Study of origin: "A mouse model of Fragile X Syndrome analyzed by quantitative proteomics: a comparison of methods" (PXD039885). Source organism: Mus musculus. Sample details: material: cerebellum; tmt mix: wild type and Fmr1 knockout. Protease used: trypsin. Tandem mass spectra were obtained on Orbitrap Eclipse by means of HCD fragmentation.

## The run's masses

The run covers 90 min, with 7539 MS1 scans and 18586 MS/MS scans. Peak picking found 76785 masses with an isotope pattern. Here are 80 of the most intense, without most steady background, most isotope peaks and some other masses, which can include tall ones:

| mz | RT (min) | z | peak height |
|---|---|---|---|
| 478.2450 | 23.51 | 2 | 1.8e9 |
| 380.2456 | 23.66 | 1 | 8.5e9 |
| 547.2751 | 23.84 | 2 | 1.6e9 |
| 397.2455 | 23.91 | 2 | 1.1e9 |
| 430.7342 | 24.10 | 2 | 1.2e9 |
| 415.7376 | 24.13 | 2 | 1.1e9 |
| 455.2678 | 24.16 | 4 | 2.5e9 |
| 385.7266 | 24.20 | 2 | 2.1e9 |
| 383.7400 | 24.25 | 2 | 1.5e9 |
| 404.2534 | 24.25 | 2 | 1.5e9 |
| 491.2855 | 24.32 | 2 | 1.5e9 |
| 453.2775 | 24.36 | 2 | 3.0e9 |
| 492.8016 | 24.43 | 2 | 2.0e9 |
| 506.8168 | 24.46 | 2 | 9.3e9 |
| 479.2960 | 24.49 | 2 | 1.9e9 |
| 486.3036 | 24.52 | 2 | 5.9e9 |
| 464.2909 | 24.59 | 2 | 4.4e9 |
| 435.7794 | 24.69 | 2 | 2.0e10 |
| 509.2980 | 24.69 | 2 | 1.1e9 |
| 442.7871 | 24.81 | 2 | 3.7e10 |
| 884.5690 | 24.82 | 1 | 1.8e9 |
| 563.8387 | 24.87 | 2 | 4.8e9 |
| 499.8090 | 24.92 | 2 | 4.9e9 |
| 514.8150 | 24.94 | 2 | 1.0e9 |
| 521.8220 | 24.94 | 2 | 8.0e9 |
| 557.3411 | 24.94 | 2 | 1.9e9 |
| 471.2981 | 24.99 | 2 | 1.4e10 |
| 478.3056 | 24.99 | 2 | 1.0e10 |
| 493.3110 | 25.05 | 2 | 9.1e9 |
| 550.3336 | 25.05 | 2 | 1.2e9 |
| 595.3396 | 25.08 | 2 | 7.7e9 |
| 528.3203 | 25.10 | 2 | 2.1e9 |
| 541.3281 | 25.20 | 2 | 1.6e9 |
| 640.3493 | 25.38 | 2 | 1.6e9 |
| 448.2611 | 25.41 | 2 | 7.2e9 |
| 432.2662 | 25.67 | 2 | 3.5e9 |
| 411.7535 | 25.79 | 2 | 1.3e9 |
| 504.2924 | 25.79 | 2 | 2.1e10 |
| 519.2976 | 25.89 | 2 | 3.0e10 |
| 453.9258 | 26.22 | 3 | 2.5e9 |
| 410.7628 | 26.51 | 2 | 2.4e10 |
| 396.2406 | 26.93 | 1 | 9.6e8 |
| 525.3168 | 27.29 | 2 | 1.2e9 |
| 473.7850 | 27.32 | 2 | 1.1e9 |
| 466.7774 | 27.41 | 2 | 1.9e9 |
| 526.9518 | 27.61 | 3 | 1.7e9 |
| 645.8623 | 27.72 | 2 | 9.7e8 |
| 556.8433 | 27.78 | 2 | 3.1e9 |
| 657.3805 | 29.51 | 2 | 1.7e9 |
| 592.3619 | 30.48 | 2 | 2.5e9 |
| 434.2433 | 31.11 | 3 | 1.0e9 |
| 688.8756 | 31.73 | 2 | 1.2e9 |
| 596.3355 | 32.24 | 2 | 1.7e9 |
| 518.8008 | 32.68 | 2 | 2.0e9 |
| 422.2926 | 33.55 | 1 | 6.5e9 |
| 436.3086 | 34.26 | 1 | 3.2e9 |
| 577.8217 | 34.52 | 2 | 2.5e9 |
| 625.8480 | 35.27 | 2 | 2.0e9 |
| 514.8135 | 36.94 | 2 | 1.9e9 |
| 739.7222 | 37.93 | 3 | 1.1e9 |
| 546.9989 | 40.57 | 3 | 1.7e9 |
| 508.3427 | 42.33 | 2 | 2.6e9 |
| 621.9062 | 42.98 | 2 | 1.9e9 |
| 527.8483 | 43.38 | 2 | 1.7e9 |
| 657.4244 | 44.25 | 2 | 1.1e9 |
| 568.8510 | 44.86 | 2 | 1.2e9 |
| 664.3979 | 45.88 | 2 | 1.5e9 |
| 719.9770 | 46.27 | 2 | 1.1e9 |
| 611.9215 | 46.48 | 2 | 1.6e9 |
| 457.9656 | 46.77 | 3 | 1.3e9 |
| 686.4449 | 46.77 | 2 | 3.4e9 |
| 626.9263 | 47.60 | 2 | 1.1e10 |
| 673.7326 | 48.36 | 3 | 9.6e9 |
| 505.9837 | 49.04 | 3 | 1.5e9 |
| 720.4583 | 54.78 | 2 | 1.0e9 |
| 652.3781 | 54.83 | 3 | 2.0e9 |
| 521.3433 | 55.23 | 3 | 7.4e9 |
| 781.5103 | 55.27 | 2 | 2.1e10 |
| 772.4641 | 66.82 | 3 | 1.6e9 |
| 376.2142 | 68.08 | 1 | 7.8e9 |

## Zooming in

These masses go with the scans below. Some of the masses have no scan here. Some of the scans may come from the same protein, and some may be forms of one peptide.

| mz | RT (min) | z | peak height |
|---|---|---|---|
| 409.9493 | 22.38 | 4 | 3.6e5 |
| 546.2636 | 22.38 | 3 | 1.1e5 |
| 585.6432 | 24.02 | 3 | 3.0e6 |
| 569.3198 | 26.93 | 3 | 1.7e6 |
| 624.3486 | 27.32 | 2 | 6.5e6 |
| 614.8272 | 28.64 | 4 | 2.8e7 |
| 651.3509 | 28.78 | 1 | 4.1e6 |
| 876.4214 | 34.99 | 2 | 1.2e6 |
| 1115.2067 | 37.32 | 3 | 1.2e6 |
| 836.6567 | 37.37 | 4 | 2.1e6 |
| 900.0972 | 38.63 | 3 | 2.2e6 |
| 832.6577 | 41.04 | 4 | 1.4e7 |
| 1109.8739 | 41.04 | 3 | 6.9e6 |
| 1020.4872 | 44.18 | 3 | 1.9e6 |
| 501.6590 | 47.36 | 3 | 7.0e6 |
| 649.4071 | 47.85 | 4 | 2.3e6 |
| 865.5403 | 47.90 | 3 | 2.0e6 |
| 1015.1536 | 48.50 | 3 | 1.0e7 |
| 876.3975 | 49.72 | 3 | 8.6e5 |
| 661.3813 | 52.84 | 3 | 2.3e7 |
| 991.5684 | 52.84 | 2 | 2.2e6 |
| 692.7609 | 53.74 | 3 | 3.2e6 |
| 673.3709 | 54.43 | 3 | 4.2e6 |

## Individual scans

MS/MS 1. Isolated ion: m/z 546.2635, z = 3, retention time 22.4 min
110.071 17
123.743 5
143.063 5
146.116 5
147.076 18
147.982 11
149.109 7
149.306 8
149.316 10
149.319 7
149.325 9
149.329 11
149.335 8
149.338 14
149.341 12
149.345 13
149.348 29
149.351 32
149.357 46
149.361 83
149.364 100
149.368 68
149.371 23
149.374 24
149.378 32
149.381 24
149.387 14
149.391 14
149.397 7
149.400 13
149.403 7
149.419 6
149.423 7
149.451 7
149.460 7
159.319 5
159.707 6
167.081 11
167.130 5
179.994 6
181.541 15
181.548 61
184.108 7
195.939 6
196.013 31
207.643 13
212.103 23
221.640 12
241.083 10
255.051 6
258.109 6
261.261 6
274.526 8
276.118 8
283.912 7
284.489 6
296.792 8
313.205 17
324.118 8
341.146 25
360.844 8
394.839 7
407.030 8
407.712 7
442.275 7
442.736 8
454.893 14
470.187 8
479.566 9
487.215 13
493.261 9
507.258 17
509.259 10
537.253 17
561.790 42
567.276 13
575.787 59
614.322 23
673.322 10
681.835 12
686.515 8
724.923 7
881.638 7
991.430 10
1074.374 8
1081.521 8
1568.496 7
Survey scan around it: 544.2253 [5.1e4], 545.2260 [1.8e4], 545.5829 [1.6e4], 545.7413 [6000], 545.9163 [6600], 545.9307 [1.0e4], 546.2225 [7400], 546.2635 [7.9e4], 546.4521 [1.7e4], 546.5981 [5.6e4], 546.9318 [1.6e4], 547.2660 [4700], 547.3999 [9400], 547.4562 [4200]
Likeliest peptide: [TMTpro]-HGDNREHPNEQ
ID confidence: firm, 99%
Source protein: C-terminal-binding protein 2 (Ctbp2, P56546)
Peaks accounted for: 110.071: immonium H, 147.076: y1, 221.640: b1++, 258.109: y2-H2O, 276.118: y2, 442.275: b1, 442.736: b5++, 470.187: y4-NH3, 487.215: y4, 507.258: b6++, 567.276: b7-NH3++, 575.787: b7++, 614.322: b3

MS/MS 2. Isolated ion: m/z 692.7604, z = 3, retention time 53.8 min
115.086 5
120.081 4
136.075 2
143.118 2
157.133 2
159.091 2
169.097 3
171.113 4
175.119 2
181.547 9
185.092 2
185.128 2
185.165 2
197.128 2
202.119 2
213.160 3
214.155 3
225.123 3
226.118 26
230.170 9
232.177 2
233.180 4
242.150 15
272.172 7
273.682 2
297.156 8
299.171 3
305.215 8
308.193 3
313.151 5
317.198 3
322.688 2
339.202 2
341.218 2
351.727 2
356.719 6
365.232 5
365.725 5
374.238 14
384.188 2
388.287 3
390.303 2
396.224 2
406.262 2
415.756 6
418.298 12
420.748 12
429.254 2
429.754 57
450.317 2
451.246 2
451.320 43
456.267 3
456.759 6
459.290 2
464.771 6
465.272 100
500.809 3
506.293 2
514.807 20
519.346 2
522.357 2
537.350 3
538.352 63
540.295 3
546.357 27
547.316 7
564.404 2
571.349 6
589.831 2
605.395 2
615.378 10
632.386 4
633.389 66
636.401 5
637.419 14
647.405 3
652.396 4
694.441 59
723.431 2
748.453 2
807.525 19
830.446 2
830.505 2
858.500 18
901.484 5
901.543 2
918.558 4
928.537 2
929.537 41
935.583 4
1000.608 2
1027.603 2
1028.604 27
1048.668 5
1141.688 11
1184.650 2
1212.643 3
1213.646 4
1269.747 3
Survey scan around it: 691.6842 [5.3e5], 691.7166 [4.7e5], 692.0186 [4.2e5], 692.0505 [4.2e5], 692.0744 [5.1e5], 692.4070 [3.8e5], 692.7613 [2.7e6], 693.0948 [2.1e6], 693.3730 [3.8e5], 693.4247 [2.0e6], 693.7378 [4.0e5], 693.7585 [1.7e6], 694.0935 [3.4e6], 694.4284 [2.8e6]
Likeliest peptide: [TMTpro]-LQSPQAVLQLGVSK[TMTpro]
ID confidence: firm, 99%
Source protein: COMM domain-containing protein 10 (Commd10, Q8JZY2)
Peaks accounted for: 143.118: internal-AV-CO, 171.113: internal-AV, 185.092: internal-SP, 185.165: internal-VL-CO, 213.160: internal-VL, 214.155: internal-LQ-CO, 226.118: internal-PQ, 242.150: internal-LQ, 297.156: internal-PQA, 299.171: internal-QAV, 305.215: tag ion, 313.151: internal-QSP, 341.218: internal-VLQ, 384.188: internal-SPQA, 390.303: a1, 396.224: internal-PQAV, 418.298: b1, 451.320: y1, 459.290: y6-H2O++, 538.352: y2, 546.357: b2, 605.395: a3, 615.378: b3-H2O, 633.389: b3, 637.419: y3, 694.441: y4, 807.525: y5, 830.505: a5, 858.500: b5, 901.543: a6, 918.558: y6-NH3, 929.537: b6, 935.583: y6, 1000.608: a7, 1028.604: b7, 1048.668: y7, 1141.688: b8, 1269.747: b9

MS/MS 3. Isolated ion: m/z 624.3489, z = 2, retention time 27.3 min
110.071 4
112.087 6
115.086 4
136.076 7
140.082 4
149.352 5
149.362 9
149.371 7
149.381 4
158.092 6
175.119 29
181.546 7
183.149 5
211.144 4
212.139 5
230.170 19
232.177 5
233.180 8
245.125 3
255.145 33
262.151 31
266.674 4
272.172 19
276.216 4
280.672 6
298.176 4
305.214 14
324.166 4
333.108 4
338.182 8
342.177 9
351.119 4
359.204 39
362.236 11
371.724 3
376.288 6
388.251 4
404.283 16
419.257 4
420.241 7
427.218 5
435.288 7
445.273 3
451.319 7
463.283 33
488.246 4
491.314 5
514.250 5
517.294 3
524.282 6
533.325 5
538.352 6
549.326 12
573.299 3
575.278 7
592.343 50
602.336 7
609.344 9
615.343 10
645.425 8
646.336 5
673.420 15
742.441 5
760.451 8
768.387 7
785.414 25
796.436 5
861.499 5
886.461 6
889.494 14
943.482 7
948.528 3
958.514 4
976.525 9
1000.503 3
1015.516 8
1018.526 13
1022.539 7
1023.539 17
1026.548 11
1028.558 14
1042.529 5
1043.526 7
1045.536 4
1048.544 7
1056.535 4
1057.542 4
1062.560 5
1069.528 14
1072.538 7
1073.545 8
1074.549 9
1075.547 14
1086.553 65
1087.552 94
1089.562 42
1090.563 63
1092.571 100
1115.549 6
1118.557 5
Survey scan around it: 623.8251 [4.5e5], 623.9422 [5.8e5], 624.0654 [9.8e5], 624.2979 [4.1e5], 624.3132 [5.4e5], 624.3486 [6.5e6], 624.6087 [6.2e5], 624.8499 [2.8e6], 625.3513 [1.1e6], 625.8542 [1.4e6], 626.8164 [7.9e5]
Likeliest peptide: [TMTpro]-GTPISESPR
ID confidence: firm, 99%
Source protein: Utrophin (Utrn, E9Q6R7)
Peaks accounted for: 112.087: immonium R-NH3, 158.092: y1-NH3, 175.119: y1, 255.145: y2-NH3, 272.172: y2, 298.176: internal-PIS, 305.214: tag ion, 342.177: y3-NH3, 359.204: y3, 362.236: b1, 427.218: internal-PISE, 435.288: a2, 445.273: b2-H2O, 463.283: b2, 488.246: y4, 514.250: internal-PISES, 575.278: y5, 615.343: parent-H2O++, 645.425: a4, 673.420: b4, 742.441: b5-H2O, 760.451: b5, 768.387: y7-NH3, 785.414: y7, 861.499: a6, 886.461: y8, 889.494: b6, 948.528: a7, 958.514: b7-H2O, 976.525: b7

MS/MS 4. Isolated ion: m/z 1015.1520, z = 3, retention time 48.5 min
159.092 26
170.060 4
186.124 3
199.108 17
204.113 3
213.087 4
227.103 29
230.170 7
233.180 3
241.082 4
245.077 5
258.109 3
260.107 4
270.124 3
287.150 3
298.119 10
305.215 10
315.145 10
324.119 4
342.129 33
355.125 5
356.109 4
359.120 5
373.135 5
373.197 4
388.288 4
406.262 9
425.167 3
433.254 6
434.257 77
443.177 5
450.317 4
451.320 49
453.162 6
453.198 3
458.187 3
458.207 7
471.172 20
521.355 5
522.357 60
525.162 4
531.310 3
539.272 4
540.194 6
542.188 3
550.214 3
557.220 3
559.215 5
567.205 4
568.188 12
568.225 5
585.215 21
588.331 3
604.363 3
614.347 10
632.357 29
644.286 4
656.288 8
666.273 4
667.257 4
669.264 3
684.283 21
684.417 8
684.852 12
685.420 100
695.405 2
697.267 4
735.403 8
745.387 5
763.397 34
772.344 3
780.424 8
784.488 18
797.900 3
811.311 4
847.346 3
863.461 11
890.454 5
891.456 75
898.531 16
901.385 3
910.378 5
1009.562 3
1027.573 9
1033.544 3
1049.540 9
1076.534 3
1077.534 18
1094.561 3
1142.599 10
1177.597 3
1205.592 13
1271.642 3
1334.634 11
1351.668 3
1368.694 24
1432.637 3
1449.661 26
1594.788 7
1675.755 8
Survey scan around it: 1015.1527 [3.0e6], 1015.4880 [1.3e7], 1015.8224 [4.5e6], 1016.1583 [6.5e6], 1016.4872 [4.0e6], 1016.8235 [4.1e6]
Likeliest peptide: [TMTpro]-EPTMQWQEDPEPEDENVYAK[TMTpro]
ID confidence: firm, 99%
Source protein: NADH dehydrogenase [ubiquinone] 1 beta subcomplex subunit 11, mitochondrial (Ndufb11, O09111)
Peaks accounted for: 159.092: immonium W, 199.108: internal-PT, 213.087: internal-DP, 227.103: internal-PE, 245.077: internal-ED, 258.109: internal-QE, 260.107: internal-MQ, 287.150: internal-QW-CO, 305.215: tag ion, 315.145: internal-QW, 324.119: internal-EDP-H2O, 342.129: internal-EDP, 355.125: internal-QED-H2O, 359.120: internal-DEN, 373.135: internal-QED, 406.262: a1, 434.257: b1, 451.320: y1, 453.198: internal-PEPE, 458.187: internal-DENV, 458.207: internal-PTMQ, 471.172: internal-EDPE, 522.357: y2, 531.310: b2, 559.215: internal-WQED, 568.225: internal-PEPED, 585.215: internal-PEDEN, 604.363: a3, 614.347: b3-H2O, 632.357: b3, 644.286: internal-PTMQW, 684.283: internal-PEDENV, 684.852: y9++, 685.420: y3, 697.267: internal-PEPEDE, 735.403: a4, 745.387: b4-H2O, 763.397: b4, 772.344: internal-PTMQWQ, 784.488: y4, 797.900: y11++, 863.461: a5, 891.456: b5, 898.531: y5, 1009.562: y6-H2O, 1027.573: y6, 1049.540: a6, 1077.534: b6, 1142.599: y7, 1177.597: a7, 1205.592: b7, 1271.642: y8, 1334.634: b8, 1351.668: y9-NH3, 1368.694: y9, 1432.637: b9-NH3, 1449.661: b9, 1594.788: y11, 1675.755: b11

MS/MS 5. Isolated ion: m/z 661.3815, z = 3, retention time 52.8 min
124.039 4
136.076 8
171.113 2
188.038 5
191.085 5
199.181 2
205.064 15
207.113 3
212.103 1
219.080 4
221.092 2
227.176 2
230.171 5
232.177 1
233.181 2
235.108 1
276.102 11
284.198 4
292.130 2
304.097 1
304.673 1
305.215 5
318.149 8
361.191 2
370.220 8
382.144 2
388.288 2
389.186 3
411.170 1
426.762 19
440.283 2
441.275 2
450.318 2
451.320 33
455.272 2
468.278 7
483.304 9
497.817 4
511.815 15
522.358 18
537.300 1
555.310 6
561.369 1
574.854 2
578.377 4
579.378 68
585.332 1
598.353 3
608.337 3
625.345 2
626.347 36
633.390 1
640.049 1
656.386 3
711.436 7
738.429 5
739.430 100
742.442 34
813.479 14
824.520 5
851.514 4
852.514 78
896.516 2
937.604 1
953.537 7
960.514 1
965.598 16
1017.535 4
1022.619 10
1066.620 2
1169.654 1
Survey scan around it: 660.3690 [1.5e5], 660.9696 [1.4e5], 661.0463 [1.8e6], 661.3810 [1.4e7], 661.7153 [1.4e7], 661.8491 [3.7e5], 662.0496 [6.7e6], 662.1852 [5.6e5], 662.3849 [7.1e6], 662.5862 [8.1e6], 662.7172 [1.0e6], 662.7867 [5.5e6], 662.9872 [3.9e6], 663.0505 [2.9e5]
Likeliest peptide: [TMTpro]-YSALIIGM[Oxidation]AYGAK[TMTpro]
ID confidence: firm, 99%
Source protein: ATP synthase F(0) complex subunit e, mitochondrial (Atp5me, Q06185)
Peaks accounted for: 136.076: immonium Y, 171.113: internal-IG, 191.085: internal-M[Oxidation]A-CO, 199.181: internal-LI-CO, 205.064: internal-GM[Oxidation], 207.113: internal-AY-CO, 219.080: internal-M[Oxidation]A, 221.092: internal-YG, 227.176: internal-LI, 235.108: internal-AY, 276.102: internal-GM[Oxidation]A, 284.198: internal-IIG, 292.130: internal-AYG, 305.215: tag ion, 318.149: internal-IGM[Oxidation], 382.144: internal-M[Oxidation]AY, 389.186: internal-IGM[Oxidation]A, 440.283: a1, 451.320: y1, 468.278: b1, 522.358: y2, 537.300: b2-H2O, 555.310: b2, 561.369: y3-H2O, 579.378: y3, 598.353: a3, 608.337: b3-H2O, 626.347: b3, 640.049: parent-CH4SO+++, 711.436: a4, 739.430: b4, 742.442: y4, 813.479: y5, 824.520: a5, 852.514: b5, 896.516: y6-CH4SO, 937.604: a6, 953.537: y7-CH4SO, 960.514: y6, 965.598: b6, 1017.535: y7, 1022.619: b7, 1066.620: y8-CH4SO, 1169.654: b8

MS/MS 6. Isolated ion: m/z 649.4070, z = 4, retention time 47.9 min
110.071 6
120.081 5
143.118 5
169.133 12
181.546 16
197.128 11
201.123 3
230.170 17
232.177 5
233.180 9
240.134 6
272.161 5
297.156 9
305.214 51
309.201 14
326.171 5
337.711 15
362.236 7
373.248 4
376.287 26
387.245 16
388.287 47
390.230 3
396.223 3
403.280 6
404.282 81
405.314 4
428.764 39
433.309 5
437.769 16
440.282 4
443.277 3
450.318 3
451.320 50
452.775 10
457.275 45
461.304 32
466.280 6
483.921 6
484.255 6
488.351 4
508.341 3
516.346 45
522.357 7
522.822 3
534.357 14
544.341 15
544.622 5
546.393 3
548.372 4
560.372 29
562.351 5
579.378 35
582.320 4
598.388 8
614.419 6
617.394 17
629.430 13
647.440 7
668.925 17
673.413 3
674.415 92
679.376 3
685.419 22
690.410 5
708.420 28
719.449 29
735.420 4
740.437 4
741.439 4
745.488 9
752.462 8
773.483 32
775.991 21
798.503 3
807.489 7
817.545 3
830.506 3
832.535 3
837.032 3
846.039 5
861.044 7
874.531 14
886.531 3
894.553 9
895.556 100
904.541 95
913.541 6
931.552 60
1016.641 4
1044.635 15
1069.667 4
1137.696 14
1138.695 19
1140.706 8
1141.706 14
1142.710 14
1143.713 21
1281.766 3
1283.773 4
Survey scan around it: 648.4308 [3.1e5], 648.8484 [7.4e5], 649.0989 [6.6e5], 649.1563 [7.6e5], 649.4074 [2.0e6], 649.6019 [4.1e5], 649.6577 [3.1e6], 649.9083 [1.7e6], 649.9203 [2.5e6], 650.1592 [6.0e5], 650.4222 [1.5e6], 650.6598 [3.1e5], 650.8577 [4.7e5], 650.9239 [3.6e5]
Likeliest peptide: [TMTpro]-GVVGGVTGIITK[TMTpro]PVEGAK[TMTpro]
ID confidence: firm, 99%
Source protein: Intermembrane lipid transfer protein VPS13C (Vps13c, Q8BX70)
Peaks accounted for: 169.133: internal-PV-CO, 197.128: internal-PV, 201.123: internal-VT, 272.161: internal-TGI, 305.214: tag ion, 326.171: internal-PVE, 362.236: b1, 433.309: a2, 451.320: y1, 452.775: y6++, 461.304: b2, 516.346: internal-TK[TMTpro]-H2O, 522.357: y2, 534.357: internal-TK[TMTpro], 560.372: b3, 562.351: y3-NH3, 579.378: y3, 617.394: b4, 629.430: internal-K[TMTpro]PV, 647.440: internal-ITK[TMTpro], 668.925: y7++, 674.415: b5, 690.410: y4-H2O, 708.420: y4, 719.449: y8++, 745.488: a6, 773.483: b6, 775.991: y9++, 807.489: y5, 832.535: y10++, 837.032: b12-H2O++, 846.039: b12++, 861.044: y11++, 874.531: b7, 886.531: y6-H2O, 904.541: y6, 913.541: b8-H2O, 931.552: b8, 1016.641: a9, 1044.635: b9

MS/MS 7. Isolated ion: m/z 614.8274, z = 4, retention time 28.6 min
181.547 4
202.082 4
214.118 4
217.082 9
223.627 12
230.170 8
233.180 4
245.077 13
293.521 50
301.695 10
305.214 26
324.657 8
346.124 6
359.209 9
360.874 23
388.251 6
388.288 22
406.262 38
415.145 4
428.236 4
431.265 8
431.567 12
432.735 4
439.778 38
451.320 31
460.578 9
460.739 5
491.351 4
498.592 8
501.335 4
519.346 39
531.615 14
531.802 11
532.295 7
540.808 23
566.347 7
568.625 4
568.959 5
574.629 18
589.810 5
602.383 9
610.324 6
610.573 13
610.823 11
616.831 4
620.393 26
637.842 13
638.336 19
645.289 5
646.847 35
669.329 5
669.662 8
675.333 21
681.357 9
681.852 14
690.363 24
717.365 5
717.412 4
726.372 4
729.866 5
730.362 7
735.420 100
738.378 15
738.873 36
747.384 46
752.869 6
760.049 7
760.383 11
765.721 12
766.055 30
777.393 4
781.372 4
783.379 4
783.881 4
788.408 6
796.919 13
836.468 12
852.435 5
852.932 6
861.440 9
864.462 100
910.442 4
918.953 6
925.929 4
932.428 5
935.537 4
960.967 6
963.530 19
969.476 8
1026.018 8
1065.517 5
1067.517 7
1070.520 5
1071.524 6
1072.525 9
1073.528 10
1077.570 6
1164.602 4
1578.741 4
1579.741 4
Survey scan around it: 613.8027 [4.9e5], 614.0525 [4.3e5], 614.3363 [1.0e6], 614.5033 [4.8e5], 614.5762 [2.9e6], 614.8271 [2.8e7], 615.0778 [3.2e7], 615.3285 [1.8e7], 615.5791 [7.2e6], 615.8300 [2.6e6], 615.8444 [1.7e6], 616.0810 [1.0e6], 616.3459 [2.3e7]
Likeliest peptide: [TMTpro]-TLTDEVNSPDSDRRDK[TMTpro]
ID confidence: firm, 99%
Source protein: SWI/SNF complex subunit SMARCC2 (Smarcc2, Q6PDG5)
Peaks accounted for: 202.082: internal-NS, 214.118: internal-VN, 217.082: internal-TD, 245.077: internal-DE, 293.521: y4+++, 305.214: tag ion, 346.124: internal-TDE, 360.874: y6+++, 406.262: b1, 415.145: internal-PDSD, 428.236: internal-DRR, 431.265: y4-NH3++, 431.567: y8+++, 439.778: y4++, 451.320: y1, 460.578: y9+++, 491.351: a2, 498.592: y10+++, 501.335: b2-H2O, 519.346: b2, 531.615: y11+++, 531.802: y6-H2O++, 532.295: y6-NH3++, 540.808: y6++, 566.347: y2, 574.629: y12+++, 589.810: y7-NH3++, 602.383: b3-H2O, 610.324: parent-H2O++++, 610.573: parent-NH3++++, 610.823: parent-NH3++++ isotope, 620.393: b3, 637.842: y8-H2O++, 638.336: y8-NH3++, 646.847: y8++, 669.329: b15+++, 669.662: b15+++ isotope, 681.357: y9-H2O++, 681.852: y9-NH3++, 690.363: y9++, 717.412: b4-H2O, 735.420: b4, 738.378: y10-H2O++, 738.873: y10-NH3++, 747.384: y10++, 788.408: y11-NH3++, 796.919: y11++, 836.468: a5, 852.435: y12-H2O++, 852.932: y12-NH3++, 861.440: y12++, 864.462: b5, 910.442: y13-NH3++, 918.953: y13++, 935.537: a6, 960.967: y14-NH3++, 963.530: b6, 969.476: y14++, 1026.018: y15++, 1077.570: b7, 1164.602: b8, 1578.741: b12, 1579.741: b12 isotope

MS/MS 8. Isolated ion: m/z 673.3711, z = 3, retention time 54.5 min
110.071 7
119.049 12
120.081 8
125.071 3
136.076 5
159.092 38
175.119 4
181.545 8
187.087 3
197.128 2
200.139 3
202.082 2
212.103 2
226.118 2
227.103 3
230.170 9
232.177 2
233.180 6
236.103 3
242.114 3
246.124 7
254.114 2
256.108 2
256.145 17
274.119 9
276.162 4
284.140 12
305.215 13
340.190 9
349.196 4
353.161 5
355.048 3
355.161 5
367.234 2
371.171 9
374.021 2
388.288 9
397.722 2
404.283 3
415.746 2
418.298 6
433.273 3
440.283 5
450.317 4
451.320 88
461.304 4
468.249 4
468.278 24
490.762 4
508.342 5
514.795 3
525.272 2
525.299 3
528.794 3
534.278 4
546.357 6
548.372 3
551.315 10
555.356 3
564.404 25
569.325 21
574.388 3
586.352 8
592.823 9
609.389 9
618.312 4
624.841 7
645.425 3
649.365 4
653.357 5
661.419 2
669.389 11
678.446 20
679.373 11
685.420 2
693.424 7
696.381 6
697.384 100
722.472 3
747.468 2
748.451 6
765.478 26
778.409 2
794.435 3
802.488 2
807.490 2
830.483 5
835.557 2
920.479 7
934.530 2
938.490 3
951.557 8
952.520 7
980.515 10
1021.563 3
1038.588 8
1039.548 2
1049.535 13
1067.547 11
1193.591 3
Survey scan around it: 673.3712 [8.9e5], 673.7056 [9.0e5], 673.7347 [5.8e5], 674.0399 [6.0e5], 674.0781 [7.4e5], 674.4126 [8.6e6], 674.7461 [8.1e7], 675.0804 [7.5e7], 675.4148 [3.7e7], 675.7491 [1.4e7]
Likeliest peptide: [TMTpro]-YTQPWSWSNIK[TMTpro]
ID confidence: firm, 99%
Source protein: Intermembrane lipid transfer protein VPS13C (Vps13c, Q8BX70)
Peaks accounted for: 136.076: immonium Y, 159.092: immonium W, 202.082: internal-SN, 226.118: internal-QP, 246.124: internal-WS-CO, 256.108: internal-WS-H2O, 256.145: internal-PW-CO, 274.119: internal-WS, 284.140: internal-PW, 305.215: tag ion, 353.161: internal-PWS-H2O, 371.171: internal-PWS, 440.283: a1, 451.320: y1, 468.278: b1, 551.315: b2-H2O, 564.404: y2, 569.325: b2, 661.419: y3-NH3, 669.389: a3, 678.446: y3, 679.373: b3-H2O, 697.384: b3, 747.468: y4-H2O, 748.451: y4-NH3, 765.478: y4, 794.435: b4, 934.530: y5-NH3, 951.557: y5, 952.520: a5, 980.515: b5, 1021.563: y6-NH3, 1038.588: y6, 1039.548: a6, 1049.535: b6-H2O, 1067.547: b6

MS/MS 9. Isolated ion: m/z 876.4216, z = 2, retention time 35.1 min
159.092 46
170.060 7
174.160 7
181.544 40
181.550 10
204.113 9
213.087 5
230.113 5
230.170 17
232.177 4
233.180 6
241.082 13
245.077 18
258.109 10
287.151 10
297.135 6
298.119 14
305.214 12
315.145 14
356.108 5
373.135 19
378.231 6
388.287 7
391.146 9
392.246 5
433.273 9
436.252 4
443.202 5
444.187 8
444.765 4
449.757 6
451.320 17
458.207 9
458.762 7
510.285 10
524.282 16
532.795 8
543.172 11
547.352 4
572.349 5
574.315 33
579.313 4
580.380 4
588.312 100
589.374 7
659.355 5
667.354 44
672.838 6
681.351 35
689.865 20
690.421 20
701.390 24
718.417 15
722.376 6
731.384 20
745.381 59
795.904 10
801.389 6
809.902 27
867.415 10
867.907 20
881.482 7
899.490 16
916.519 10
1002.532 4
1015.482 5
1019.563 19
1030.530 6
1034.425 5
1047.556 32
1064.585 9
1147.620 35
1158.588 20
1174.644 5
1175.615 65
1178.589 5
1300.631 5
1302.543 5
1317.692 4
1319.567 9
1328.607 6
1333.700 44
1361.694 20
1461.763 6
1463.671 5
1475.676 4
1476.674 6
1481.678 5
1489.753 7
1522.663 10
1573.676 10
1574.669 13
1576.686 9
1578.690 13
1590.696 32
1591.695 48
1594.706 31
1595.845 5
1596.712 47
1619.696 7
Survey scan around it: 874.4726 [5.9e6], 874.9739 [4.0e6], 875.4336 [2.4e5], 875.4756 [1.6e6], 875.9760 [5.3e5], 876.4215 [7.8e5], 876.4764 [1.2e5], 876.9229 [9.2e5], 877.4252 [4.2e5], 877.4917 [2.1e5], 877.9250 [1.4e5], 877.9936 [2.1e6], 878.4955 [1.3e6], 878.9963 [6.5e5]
Likeliest peptide: [TMTpro]-QREPTMQWQED
ID confidence: firm, 99%
Source protein: NADH dehydrogenase [ubiquinone] 1 beta subcomplex subunit 11, mitochondrial (Ndufb11, O09111)
Peaks accounted for: 159.092: immonium W, 230.113: internal-QE-CO, 245.077: y2-H2O, 258.109: internal-QE, 287.151: internal-QW-CO, 305.214: tag ion, 315.145: internal-QW, 373.135: y3-H2O, 391.146: y3, 433.273: b1, 443.202: internal-QWQ, 444.187: internal-WQE, 449.757: b5-H2O++, 458.207: internal-PTMQ, 458.762: b5++, 524.282: b6++, 572.349: b2-NH3, 588.312: b7++, 589.374: b2, 672.838: b8-NH3++, 681.351: b8++, 690.421: a3, 701.390: b3-NH3, 718.417: b3, 745.381: b9++, 801.389: b10-NH3++, 809.902: b10++, 867.415: parent-H2O++, 867.907: parent-NH3++, 899.490: b5-NH3, 916.519: b5, 1019.563: a6, 1030.530: b6-NH3, 1034.425: y8, 1047.556: b6, 1147.620: a7, 1158.588: b7-NH3, 1175.615: b7, 1302.543: y10-NH3, 1319.567: y10, 1333.700: a8, 1361.694: b8, 1461.763: a9, 1489.753: b9

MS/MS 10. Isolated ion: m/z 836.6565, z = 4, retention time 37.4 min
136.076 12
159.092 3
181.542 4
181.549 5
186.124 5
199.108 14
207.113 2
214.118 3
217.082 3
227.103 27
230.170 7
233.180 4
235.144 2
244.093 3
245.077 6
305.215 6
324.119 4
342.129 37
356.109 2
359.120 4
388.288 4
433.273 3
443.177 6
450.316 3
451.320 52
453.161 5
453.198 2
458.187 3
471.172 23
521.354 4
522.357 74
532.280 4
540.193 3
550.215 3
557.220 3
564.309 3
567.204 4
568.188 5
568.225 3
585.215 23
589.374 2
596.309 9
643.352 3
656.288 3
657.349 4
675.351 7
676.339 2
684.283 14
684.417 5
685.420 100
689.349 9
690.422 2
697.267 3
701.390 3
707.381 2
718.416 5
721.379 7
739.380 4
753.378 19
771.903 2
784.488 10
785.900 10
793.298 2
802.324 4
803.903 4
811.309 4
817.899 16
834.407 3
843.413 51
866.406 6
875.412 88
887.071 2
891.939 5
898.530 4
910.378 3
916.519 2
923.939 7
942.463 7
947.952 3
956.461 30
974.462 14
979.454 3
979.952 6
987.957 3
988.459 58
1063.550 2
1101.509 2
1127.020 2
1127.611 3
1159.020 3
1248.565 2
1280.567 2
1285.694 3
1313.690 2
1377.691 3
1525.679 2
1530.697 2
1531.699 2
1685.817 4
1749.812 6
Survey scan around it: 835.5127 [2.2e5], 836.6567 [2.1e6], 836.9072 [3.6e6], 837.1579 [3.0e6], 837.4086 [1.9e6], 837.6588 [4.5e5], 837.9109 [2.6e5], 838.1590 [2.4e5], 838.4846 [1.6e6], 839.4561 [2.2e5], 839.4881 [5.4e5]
Relative to scan 4, the neutral mass is about 300.16 Da heavier. Recurring here: that scan's y1, y2, y3, y4 and y5. Shifted by that mass: that scan's b4 to 1063.550 (b6 here), b6 to 1377.691 (b8 here), b9 to 1749.812 (b11 here).
Likeliest peptide: [TMTpro]-QREPTM[Oxidation]QWQEDPEPEDENVYAK[TMTpro]
ID confidence: firm, 99%
Source protein: NADH dehydrogenase [ubiquinone] 1 beta subcomplex subunit 11, mitochondrial (Ndufb11, O09111)
Peaks accounted for: 136.076: immonium Y, 159.092: immonium W, 186.124: internal-NV-CO, 199.108: internal-PT, 214.118: internal-NV, 217.082: internal-ED-CO, 227.103: internal-EP, 244.093: internal-EN, 245.077: internal-ED, 305.215: tag ion, 324.119: internal-EDP-H2O, 342.129: internal-EDP, 359.120: internal-DEN, 433.273: b1, 451.320: y1, 453.198: internal-PEPE, 458.187: internal-DENV, 471.172: internal-EDPE, 522.357: y2, 532.280: b6++, 568.225: internal-PEPED, 585.215: internal-PEDEN, 589.374: b2, 596.309: b7++, 676.339: y9-NH3++, 684.283: internal-PEDENV, 685.420: y3, 689.349: b8++, 690.422: a3, 697.267: internal-PEPEDE, 701.390: b3-NH3, 718.416: b3, 753.378: b9++, 784.488: y4, 817.899: b10++, 866.406: b11-H2O++, 875.412: b11++, 898.530: y5, 916.519: b5, 923.939: b12++, 979.454: b13-H2O++, 979.952: b13-NH3++, 988.459: b13++, 1063.550: b6, 1101.509: b15++, 1127.611: b7-CH4SO, 1159.020: b16++, 1280.567: b18++, 1313.690: b8-CH4SO, 1377.691: b8, 1685.817: b11-CH4SO, 1749.812: b11

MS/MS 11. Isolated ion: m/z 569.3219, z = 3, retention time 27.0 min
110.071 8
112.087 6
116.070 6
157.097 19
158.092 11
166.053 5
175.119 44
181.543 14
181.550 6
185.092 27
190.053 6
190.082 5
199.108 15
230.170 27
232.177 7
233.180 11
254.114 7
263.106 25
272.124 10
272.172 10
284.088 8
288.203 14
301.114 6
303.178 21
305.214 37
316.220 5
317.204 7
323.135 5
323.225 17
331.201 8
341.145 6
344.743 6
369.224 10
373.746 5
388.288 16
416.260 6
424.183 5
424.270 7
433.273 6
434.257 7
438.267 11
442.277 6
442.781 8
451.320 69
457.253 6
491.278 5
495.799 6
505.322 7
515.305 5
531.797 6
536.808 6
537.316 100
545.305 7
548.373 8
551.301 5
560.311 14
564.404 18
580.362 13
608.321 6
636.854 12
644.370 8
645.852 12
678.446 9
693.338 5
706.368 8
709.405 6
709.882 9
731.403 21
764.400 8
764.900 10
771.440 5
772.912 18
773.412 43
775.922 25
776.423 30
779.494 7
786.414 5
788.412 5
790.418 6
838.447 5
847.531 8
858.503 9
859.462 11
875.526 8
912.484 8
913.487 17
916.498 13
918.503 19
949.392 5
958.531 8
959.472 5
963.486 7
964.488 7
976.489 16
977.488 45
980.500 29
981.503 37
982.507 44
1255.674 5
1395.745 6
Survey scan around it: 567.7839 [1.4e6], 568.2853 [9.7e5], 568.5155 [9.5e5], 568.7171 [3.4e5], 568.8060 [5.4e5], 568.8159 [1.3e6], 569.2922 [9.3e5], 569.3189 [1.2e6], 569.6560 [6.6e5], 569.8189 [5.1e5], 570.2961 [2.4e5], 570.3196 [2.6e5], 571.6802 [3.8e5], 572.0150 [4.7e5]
Likeliest peptide: [TMTpro]-EGTRVQSVEQIR
ID confidence: good, 90%
Source protein: C-terminal-binding protein 2 (Ctbp2, P56546) (or a close relative)
Peaks accounted for: 112.087: immonium R-NH3, 158.092: y1-NH3, 175.119: y1, 288.203: y2, 305.214: tag ion, 416.260: y3, 434.257: b1, 491.278: b2, 531.797: b7++, 545.305: y4, 636.854: y11++, 644.370: y5, 645.852: b9++, 709.882: b10++, 731.403: y6, 859.462: y7, 958.531: y8, 1255.674: y11-NH3

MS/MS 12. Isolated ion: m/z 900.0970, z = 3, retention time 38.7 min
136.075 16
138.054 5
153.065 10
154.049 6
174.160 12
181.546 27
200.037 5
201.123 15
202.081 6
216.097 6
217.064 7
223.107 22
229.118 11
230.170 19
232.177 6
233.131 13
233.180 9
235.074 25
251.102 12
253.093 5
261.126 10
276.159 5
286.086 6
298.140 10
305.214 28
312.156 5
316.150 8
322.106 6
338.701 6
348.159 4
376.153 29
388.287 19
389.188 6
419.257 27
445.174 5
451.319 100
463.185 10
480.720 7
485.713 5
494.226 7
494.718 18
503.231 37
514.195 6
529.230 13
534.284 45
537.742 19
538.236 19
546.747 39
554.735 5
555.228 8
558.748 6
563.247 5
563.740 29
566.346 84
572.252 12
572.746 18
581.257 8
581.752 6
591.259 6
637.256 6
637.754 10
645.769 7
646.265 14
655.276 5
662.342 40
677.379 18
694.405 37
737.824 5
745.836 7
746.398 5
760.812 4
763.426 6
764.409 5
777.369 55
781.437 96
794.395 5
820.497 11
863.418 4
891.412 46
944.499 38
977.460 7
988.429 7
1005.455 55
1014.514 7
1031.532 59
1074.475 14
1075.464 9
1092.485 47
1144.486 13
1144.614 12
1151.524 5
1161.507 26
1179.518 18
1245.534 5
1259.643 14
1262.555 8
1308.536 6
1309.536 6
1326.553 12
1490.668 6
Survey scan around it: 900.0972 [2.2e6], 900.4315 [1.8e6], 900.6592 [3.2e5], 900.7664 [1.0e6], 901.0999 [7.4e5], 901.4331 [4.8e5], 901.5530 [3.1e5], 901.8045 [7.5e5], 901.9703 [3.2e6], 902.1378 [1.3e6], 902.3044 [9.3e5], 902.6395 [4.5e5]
Likeliest peptide: [TMTpro]-NDQDNNSSM[Oxidation]IDISYSQDK[TMTpro]
ID confidence: firm, 99%
Source protein: Intermembrane lipid transfer protein VPS13C (Vps13c, Q8BX70)
Peaks accounted for: 136.075: immonium Y, 201.123: internal-IS, 202.081: internal-NS, 216.097: internal-SQ, 217.064: internal-SM[Oxidation]-H2O, 223.107: internal-SY-CO, 229.118: internal-ID, 233.131: internal-M[Oxidation]I-CO, 235.074: internal-SM[Oxidation], 251.102: internal-SY, 261.126: internal-M[Oxidation]I, 298.140: internal-DIS-H2O, 305.214: tag ion, 316.150: internal-DIS, 322.106: internal-SSM[Oxidation], 338.701: y3-H2O++, 348.159: internal-SM[Oxidation]I, 376.153: internal-M[Oxidation]ID, 419.257: b1, 451.319: y1, 463.185: internal-SM[Oxidation]ID, 534.284: b2, 566.346: y2, 662.342: b3, 677.379: y3-NH3, 694.405: y3, 763.426: y4-H2O, 764.409: y4-NH3, 777.369: b4, 781.437: y4, 863.418: a5, 891.412: b5, 944.499: y5, 977.460: a6, 988.429: b6-NH3, 1005.455: b6, 1014.514: y6-NH3, 1031.532: y6, 1074.475: b7-H2O, 1075.464: b7-NH3, 1092.485: b7, 1144.614: y7, 1151.524: a8, 1161.507: b8-H2O, 1179.518: b8, 1259.643: y8, 1262.555: b9-CH4SO, 1308.536: b9-H2O, 1309.536: b9-NH3, 1326.553: b9, 1490.668: b11-CH4SO

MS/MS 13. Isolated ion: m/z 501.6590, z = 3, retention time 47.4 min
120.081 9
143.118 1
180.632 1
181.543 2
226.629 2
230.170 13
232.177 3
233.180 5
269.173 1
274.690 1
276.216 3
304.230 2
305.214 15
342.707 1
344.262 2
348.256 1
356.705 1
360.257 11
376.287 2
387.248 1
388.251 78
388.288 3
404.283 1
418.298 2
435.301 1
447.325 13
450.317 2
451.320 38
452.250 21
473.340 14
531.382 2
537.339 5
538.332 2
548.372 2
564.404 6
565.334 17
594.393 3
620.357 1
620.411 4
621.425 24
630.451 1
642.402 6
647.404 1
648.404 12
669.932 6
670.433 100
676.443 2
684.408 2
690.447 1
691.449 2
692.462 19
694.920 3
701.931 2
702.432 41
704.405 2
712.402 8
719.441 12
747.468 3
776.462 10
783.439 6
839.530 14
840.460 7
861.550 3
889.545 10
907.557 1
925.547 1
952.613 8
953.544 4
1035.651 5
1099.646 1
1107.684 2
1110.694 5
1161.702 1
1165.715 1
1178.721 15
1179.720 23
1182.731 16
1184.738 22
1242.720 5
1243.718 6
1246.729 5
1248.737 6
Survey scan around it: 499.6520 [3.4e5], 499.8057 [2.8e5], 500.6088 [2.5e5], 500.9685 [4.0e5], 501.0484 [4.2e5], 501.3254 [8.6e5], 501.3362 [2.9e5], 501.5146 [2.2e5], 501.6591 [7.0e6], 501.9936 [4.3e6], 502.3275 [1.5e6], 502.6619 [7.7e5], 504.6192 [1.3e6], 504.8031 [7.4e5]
Likeliest peptide: no reliable match

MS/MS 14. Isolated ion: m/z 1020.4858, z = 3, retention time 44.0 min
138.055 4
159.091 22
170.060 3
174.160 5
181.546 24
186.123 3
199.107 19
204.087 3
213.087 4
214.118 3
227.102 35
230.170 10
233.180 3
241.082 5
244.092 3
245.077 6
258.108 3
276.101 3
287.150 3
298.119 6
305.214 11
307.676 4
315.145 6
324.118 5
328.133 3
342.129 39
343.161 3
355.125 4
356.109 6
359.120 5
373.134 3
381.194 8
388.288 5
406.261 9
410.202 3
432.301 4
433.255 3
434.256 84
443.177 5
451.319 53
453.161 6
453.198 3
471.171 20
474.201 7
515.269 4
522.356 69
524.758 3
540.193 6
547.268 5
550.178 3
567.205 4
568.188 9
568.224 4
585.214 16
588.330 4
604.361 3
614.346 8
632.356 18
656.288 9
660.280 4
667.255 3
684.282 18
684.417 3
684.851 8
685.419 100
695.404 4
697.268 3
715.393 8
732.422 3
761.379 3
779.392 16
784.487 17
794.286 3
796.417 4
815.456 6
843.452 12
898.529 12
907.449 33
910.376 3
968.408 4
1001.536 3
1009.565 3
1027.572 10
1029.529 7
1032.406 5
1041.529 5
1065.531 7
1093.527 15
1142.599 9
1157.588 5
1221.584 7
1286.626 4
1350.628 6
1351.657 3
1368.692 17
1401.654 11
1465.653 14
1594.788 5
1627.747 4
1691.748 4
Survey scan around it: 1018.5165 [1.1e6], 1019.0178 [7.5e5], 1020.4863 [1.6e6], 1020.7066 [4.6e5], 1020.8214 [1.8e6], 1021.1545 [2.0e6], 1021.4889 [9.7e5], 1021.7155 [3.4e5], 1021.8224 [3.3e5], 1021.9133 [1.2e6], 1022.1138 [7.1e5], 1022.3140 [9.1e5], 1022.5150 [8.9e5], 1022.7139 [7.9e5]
Relative to scan 4, this peptide measures about 16.00 Da heavier. Shared peaks include scan 4's y3, y4, y5, y6, y7, y9, y9++ and y11. Moved by the same mass: scan 4's b4 to 779.392, b5 to 907.449, b6 to 1093.527, b7 to 1221.584, b8 to 1350.628.
Likeliest peptide: [TMTpro]-EPTM[Oxidation]QWQEDPEPEDENVYAK[TMTpro]
ID confidence: firm, 99%
Source protein: NADH dehydrogenase [ubiquinone] 1 beta subcomplex subunit 11, mitochondrial (Ndufb11, O09111)
Peaks accounted for: 159.091: immonium W, 186.123: internal-NV-CO, 199.107: internal-PT, 213.087: internal-DP, 214.118: internal-NV, 227.102: internal-PE, 244.092: internal-EN, 245.077: internal-ED, 258.108: internal-QE, 276.101: internal-M[Oxidation]Q, 287.150: internal-QW-CO, 305.214: tag ion, 315.145: internal-QW, 324.118: internal-EDP-H2O, 342.129: internal-EDP, 343.161: internal-ENV, 355.125: internal-QED-H2O, 359.120: internal-DEN, 373.134: internal-QED, 406.261: a1, 434.256: b1, 451.319: y1, 453.198: internal-PEPE, 471.171: internal-EDPE, 474.201: internal-PTM[Oxidation]Q, 522.356: y2, 568.224: internal-PEPED, 585.214: internal-PEDEN, 604.361: a3, 614.346: b3-H2O, 632.356: b3, 660.280: internal-PTM[Oxidation]QW, 684.282: internal-PEDENV, 684.851: y9++, 685.419: y3, 697.268: internal-PEPEDE, 715.393: b4-CH4SO, 761.379: b4-H2O, 779.392: b4, 784.487: y4, 843.452: b5-CH4SO, 898.529: y5, 907.449: b5, 1009.565: y6-H2O, 1027.572: y6, 1029.529: b6-CH4SO, 1065.531: a6, 1093.527: b6, 1142.599: y7, 1157.588: b7-CH4SO, 1221.584: b7, 1286.626: b8-CH4SO, 1350.628: b8, 1351.657: y9-NH3, 1368.692: y9, 1401.654: b9-CH4SO, 1465.653: b9, 1594.788: y11, 1627.747: b11-CH4SO, 1691.748: b11

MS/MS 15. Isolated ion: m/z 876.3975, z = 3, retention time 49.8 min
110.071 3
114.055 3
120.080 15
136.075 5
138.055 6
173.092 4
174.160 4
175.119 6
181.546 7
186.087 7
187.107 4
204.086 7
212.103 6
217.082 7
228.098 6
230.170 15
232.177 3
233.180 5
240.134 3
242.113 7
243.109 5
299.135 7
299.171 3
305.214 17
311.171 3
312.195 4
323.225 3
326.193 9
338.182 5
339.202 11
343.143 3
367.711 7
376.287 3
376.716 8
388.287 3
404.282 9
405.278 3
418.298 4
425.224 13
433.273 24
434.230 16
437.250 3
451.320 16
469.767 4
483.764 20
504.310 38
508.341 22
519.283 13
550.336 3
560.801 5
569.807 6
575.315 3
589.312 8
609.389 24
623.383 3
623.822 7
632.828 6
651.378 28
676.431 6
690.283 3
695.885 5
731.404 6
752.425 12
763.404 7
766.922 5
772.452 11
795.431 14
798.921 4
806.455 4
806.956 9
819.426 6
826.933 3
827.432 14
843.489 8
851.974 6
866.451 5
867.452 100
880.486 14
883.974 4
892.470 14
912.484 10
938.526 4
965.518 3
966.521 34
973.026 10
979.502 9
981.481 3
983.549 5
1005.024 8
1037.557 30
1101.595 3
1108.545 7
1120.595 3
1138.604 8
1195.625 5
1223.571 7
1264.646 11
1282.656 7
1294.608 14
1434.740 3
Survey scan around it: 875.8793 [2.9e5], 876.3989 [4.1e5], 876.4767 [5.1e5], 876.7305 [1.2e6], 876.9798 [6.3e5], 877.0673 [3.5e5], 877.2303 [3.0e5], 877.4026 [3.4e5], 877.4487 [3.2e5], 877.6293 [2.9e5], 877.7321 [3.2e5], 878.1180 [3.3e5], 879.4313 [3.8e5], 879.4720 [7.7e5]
Likeliest peptide: [Acetyl]-AQGNNYGQTSNGVADESPNMLVYR
ID confidence: good, 90%
Source protein: Regulator of G-protein signaling 7 (Rgs7, O54829)
Peaks accounted for: 114.055: b1, 136.075: immonium Y, 175.119: y1, 242.113: b2, 299.135: b3, 338.182: y2, 437.250: y3, 550.336: y4, 690.283: b6, 892.470: y7, 979.502: y8, 1108.545: y9, 1223.571: y10, 1294.608: y11

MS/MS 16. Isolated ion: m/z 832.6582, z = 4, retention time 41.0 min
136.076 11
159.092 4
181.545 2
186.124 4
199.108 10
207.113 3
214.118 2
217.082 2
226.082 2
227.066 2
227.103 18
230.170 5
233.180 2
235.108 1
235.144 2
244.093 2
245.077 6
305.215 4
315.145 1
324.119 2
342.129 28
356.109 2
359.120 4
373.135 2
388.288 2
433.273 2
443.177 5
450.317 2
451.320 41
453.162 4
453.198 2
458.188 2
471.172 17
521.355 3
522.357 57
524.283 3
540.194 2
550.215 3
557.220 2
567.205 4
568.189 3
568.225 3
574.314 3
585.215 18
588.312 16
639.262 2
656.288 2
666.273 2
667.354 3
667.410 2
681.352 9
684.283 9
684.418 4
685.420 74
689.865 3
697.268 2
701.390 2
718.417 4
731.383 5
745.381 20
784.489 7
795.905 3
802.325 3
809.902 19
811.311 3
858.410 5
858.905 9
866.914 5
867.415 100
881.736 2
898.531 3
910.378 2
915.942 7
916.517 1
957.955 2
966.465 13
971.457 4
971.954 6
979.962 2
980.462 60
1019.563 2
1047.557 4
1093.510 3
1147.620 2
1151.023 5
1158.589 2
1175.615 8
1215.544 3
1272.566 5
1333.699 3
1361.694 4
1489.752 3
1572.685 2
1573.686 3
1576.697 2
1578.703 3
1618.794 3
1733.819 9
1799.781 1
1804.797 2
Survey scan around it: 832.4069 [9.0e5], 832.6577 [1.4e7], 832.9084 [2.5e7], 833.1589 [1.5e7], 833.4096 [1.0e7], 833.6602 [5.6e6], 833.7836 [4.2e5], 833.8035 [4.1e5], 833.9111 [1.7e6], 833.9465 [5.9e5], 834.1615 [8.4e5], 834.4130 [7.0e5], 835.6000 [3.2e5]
Compared with scan 10, this peptide measures about 15.99 Da lighter. Shared peaks include scan 10's b1, b3, b5, y1, y2, y3, y4 and y5. Shifted by that mass, divided by the ion's charge: that scan's b6 to 1047.557, b6++ to 524.283, b7++ to 588.312, b8 to 1361.694, b8++ to 681.352.
Likeliest peptide: [TMTpro]-QREPTMQWQEDPEPEDENVYAK[TMTpro]
ID confidence: firm, 99%
Source protein: NADH dehydrogenase [ubiquinone] 1 beta subcomplex subunit 11, mitochondrial (Ndufb11, O09111)
Peaks accounted for: 136.076: immonium Y, 159.092: immonium W, 186.124: internal-NV-CO, 199.108: internal-PT, 207.113: internal-YA-CO, 214.118: internal-NV, 217.082: internal-ED-CO, 226.082: internal-EN-H2O, 227.066: internal-ED-H2O, 227.103: internal-EP, 235.108: internal-YA, 244.093: internal-EN, 245.077: internal-ED, 305.215: tag ion, 315.145: internal-QW, 324.119: internal-EDP-H2O, 342.129: internal-EDP, 359.120: internal-DEN, 373.135: internal-QED, 433.273: b1, 451.320: y1, 453.198: internal-PEPE, 458.188: internal-DENV, 471.172: internal-EDPE, 522.357: y2, 524.283: b6++, 568.225: internal-PEPED, 585.215: internal-PEDEN, 588.312: b7++, 667.410: y3-H2O, 681.352: b8++, 684.283: internal-PEDENV, 685.420: y3, 697.268: internal-PEPEDE, 701.390: b3-NH3, 718.417: b3, 745.381: b9++, 784.489: y4, 809.902: b10++, 858.410: b11-H2O++, 858.905: b11-NH3++, 867.415: b11++, 898.531: y5, 915.942: b12++, 916.517: b5, 971.457: b13-H2O++, 971.954: b13-NH3++, 980.462: b13++, 1019.563: a6, 1047.557: b6, 1093.510: b15++, 1147.620: a7, 1151.023: b16++, 1158.589: b7-NH3, 1175.615: b7, 1215.544: b17++, 1272.566: b18++, 1333.699: a8, 1361.694: b8, 1489.752: b9, 1618.794: b10, 1733.819: b11

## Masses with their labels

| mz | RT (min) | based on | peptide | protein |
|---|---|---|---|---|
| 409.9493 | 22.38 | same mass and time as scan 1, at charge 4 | [TMTpro]-HGDNREHPNEQ | Ctbp2 |
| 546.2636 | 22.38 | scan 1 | [TMTpro]-HGDNREHPNEQ | Ctbp2 |
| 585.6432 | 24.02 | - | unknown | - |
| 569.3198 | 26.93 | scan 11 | [TMTpro]-EGTRVQSVEQIR | Ctbp2 (or a close relative) |
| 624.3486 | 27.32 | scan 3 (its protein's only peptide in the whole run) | [TMTpro]-GTPISESPR | Utrn (rests on one peptide) |
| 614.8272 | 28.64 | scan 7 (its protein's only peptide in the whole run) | [TMTpro]-TLTDEVNSPDSDRRDK[TMTpro] | Smarcc2 (rests on one peptide) |
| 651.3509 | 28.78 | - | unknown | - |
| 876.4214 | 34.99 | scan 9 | [TMTpro]-QREPTMQWQED | Ndufb11 |
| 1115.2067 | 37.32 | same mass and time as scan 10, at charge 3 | [TMTpro]-QREPTM[Oxidation]QWQEDPEPEDENVYAK[TMTpro] | Ndufb11 |
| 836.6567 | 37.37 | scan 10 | [TMTpro]-QREPTM[Oxidation]QWQEDPEPEDENVYAK[TMTpro] | Ndufb11 |
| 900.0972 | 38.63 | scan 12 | [TMTpro]-NDQDNNSSM[Oxidation]IDISYSQDK[TMTpro] | Vps13c |
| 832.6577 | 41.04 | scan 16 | [TMTpro]-QREPTMQWQEDPEPEDENVYAK[TMTpro] | Ndufb11 |
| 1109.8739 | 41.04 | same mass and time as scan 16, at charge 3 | [TMTpro]-QREPTMQWQEDPEPEDENVYAK[TMTpro] | Ndufb11 |
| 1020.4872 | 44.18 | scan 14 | [TMTpro]-EPTM[Oxidation]QWQEDPEPEDENVYAK[TMTpro] | Ndufb11 |
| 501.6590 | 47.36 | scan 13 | unknown | - |
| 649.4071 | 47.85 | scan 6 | [TMTpro]-GVVGGVTGIITK[TMTpro]PVEGAK[TMTpro] | Vps13c |
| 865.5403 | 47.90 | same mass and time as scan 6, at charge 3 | [TMTpro]-GVVGGVTGIITK[TMTpro]PVEGAK[TMTpro] | Vps13c |
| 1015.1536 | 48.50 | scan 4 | [TMTpro]-EPTMQWQEDPEPEDENVYAK[TMTpro] | Ndufb11 |
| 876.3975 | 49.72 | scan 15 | [Acetyl]-AQGNNYGQTSNGVADESPNMLVYR | Rgs7 |
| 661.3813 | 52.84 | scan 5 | [TMTpro]-YSALIIGM[Oxidation]AYGAK[TMTpro] | Atp5me |
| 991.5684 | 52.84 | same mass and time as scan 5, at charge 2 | [TMTpro]-YSALIIGM[Oxidation]AYGAK[TMTpro] | Atp5me |
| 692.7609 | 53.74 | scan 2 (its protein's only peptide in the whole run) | [TMTpro]-LQSPQAVLQLGVSK[TMTpro] | Commd10 (rests on one peptide) |
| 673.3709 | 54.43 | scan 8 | [TMTpro]-YTQPWSWSNIK[TMTpro] | Vps13c |

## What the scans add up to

- Scans 1 and 11: 2 peptides of C-terminal-binding protein 2 (Ctbp2, P56546). These scans cover residues 158-169 and 435-445 of its 445 residues. 1 of the peptides could also come from a close relative.
- Scans 4, 9, 10, 14 and 16: 3 peptides of NADH dehydrogenase [ubiquinone] 1 beta subcomplex subunit 11, mitochondrial (Ndufb11, O09111). These scans cover residues 46-67 of its 151 residues.
- Scans 6, 8 and 12: 3 peptides of Intermembrane lipid transfer protein VPS13C (Vps13c, Q8BX70). These scans cover residues 389-399, 2014-2031 and 3522-3539 of its 3748 residues.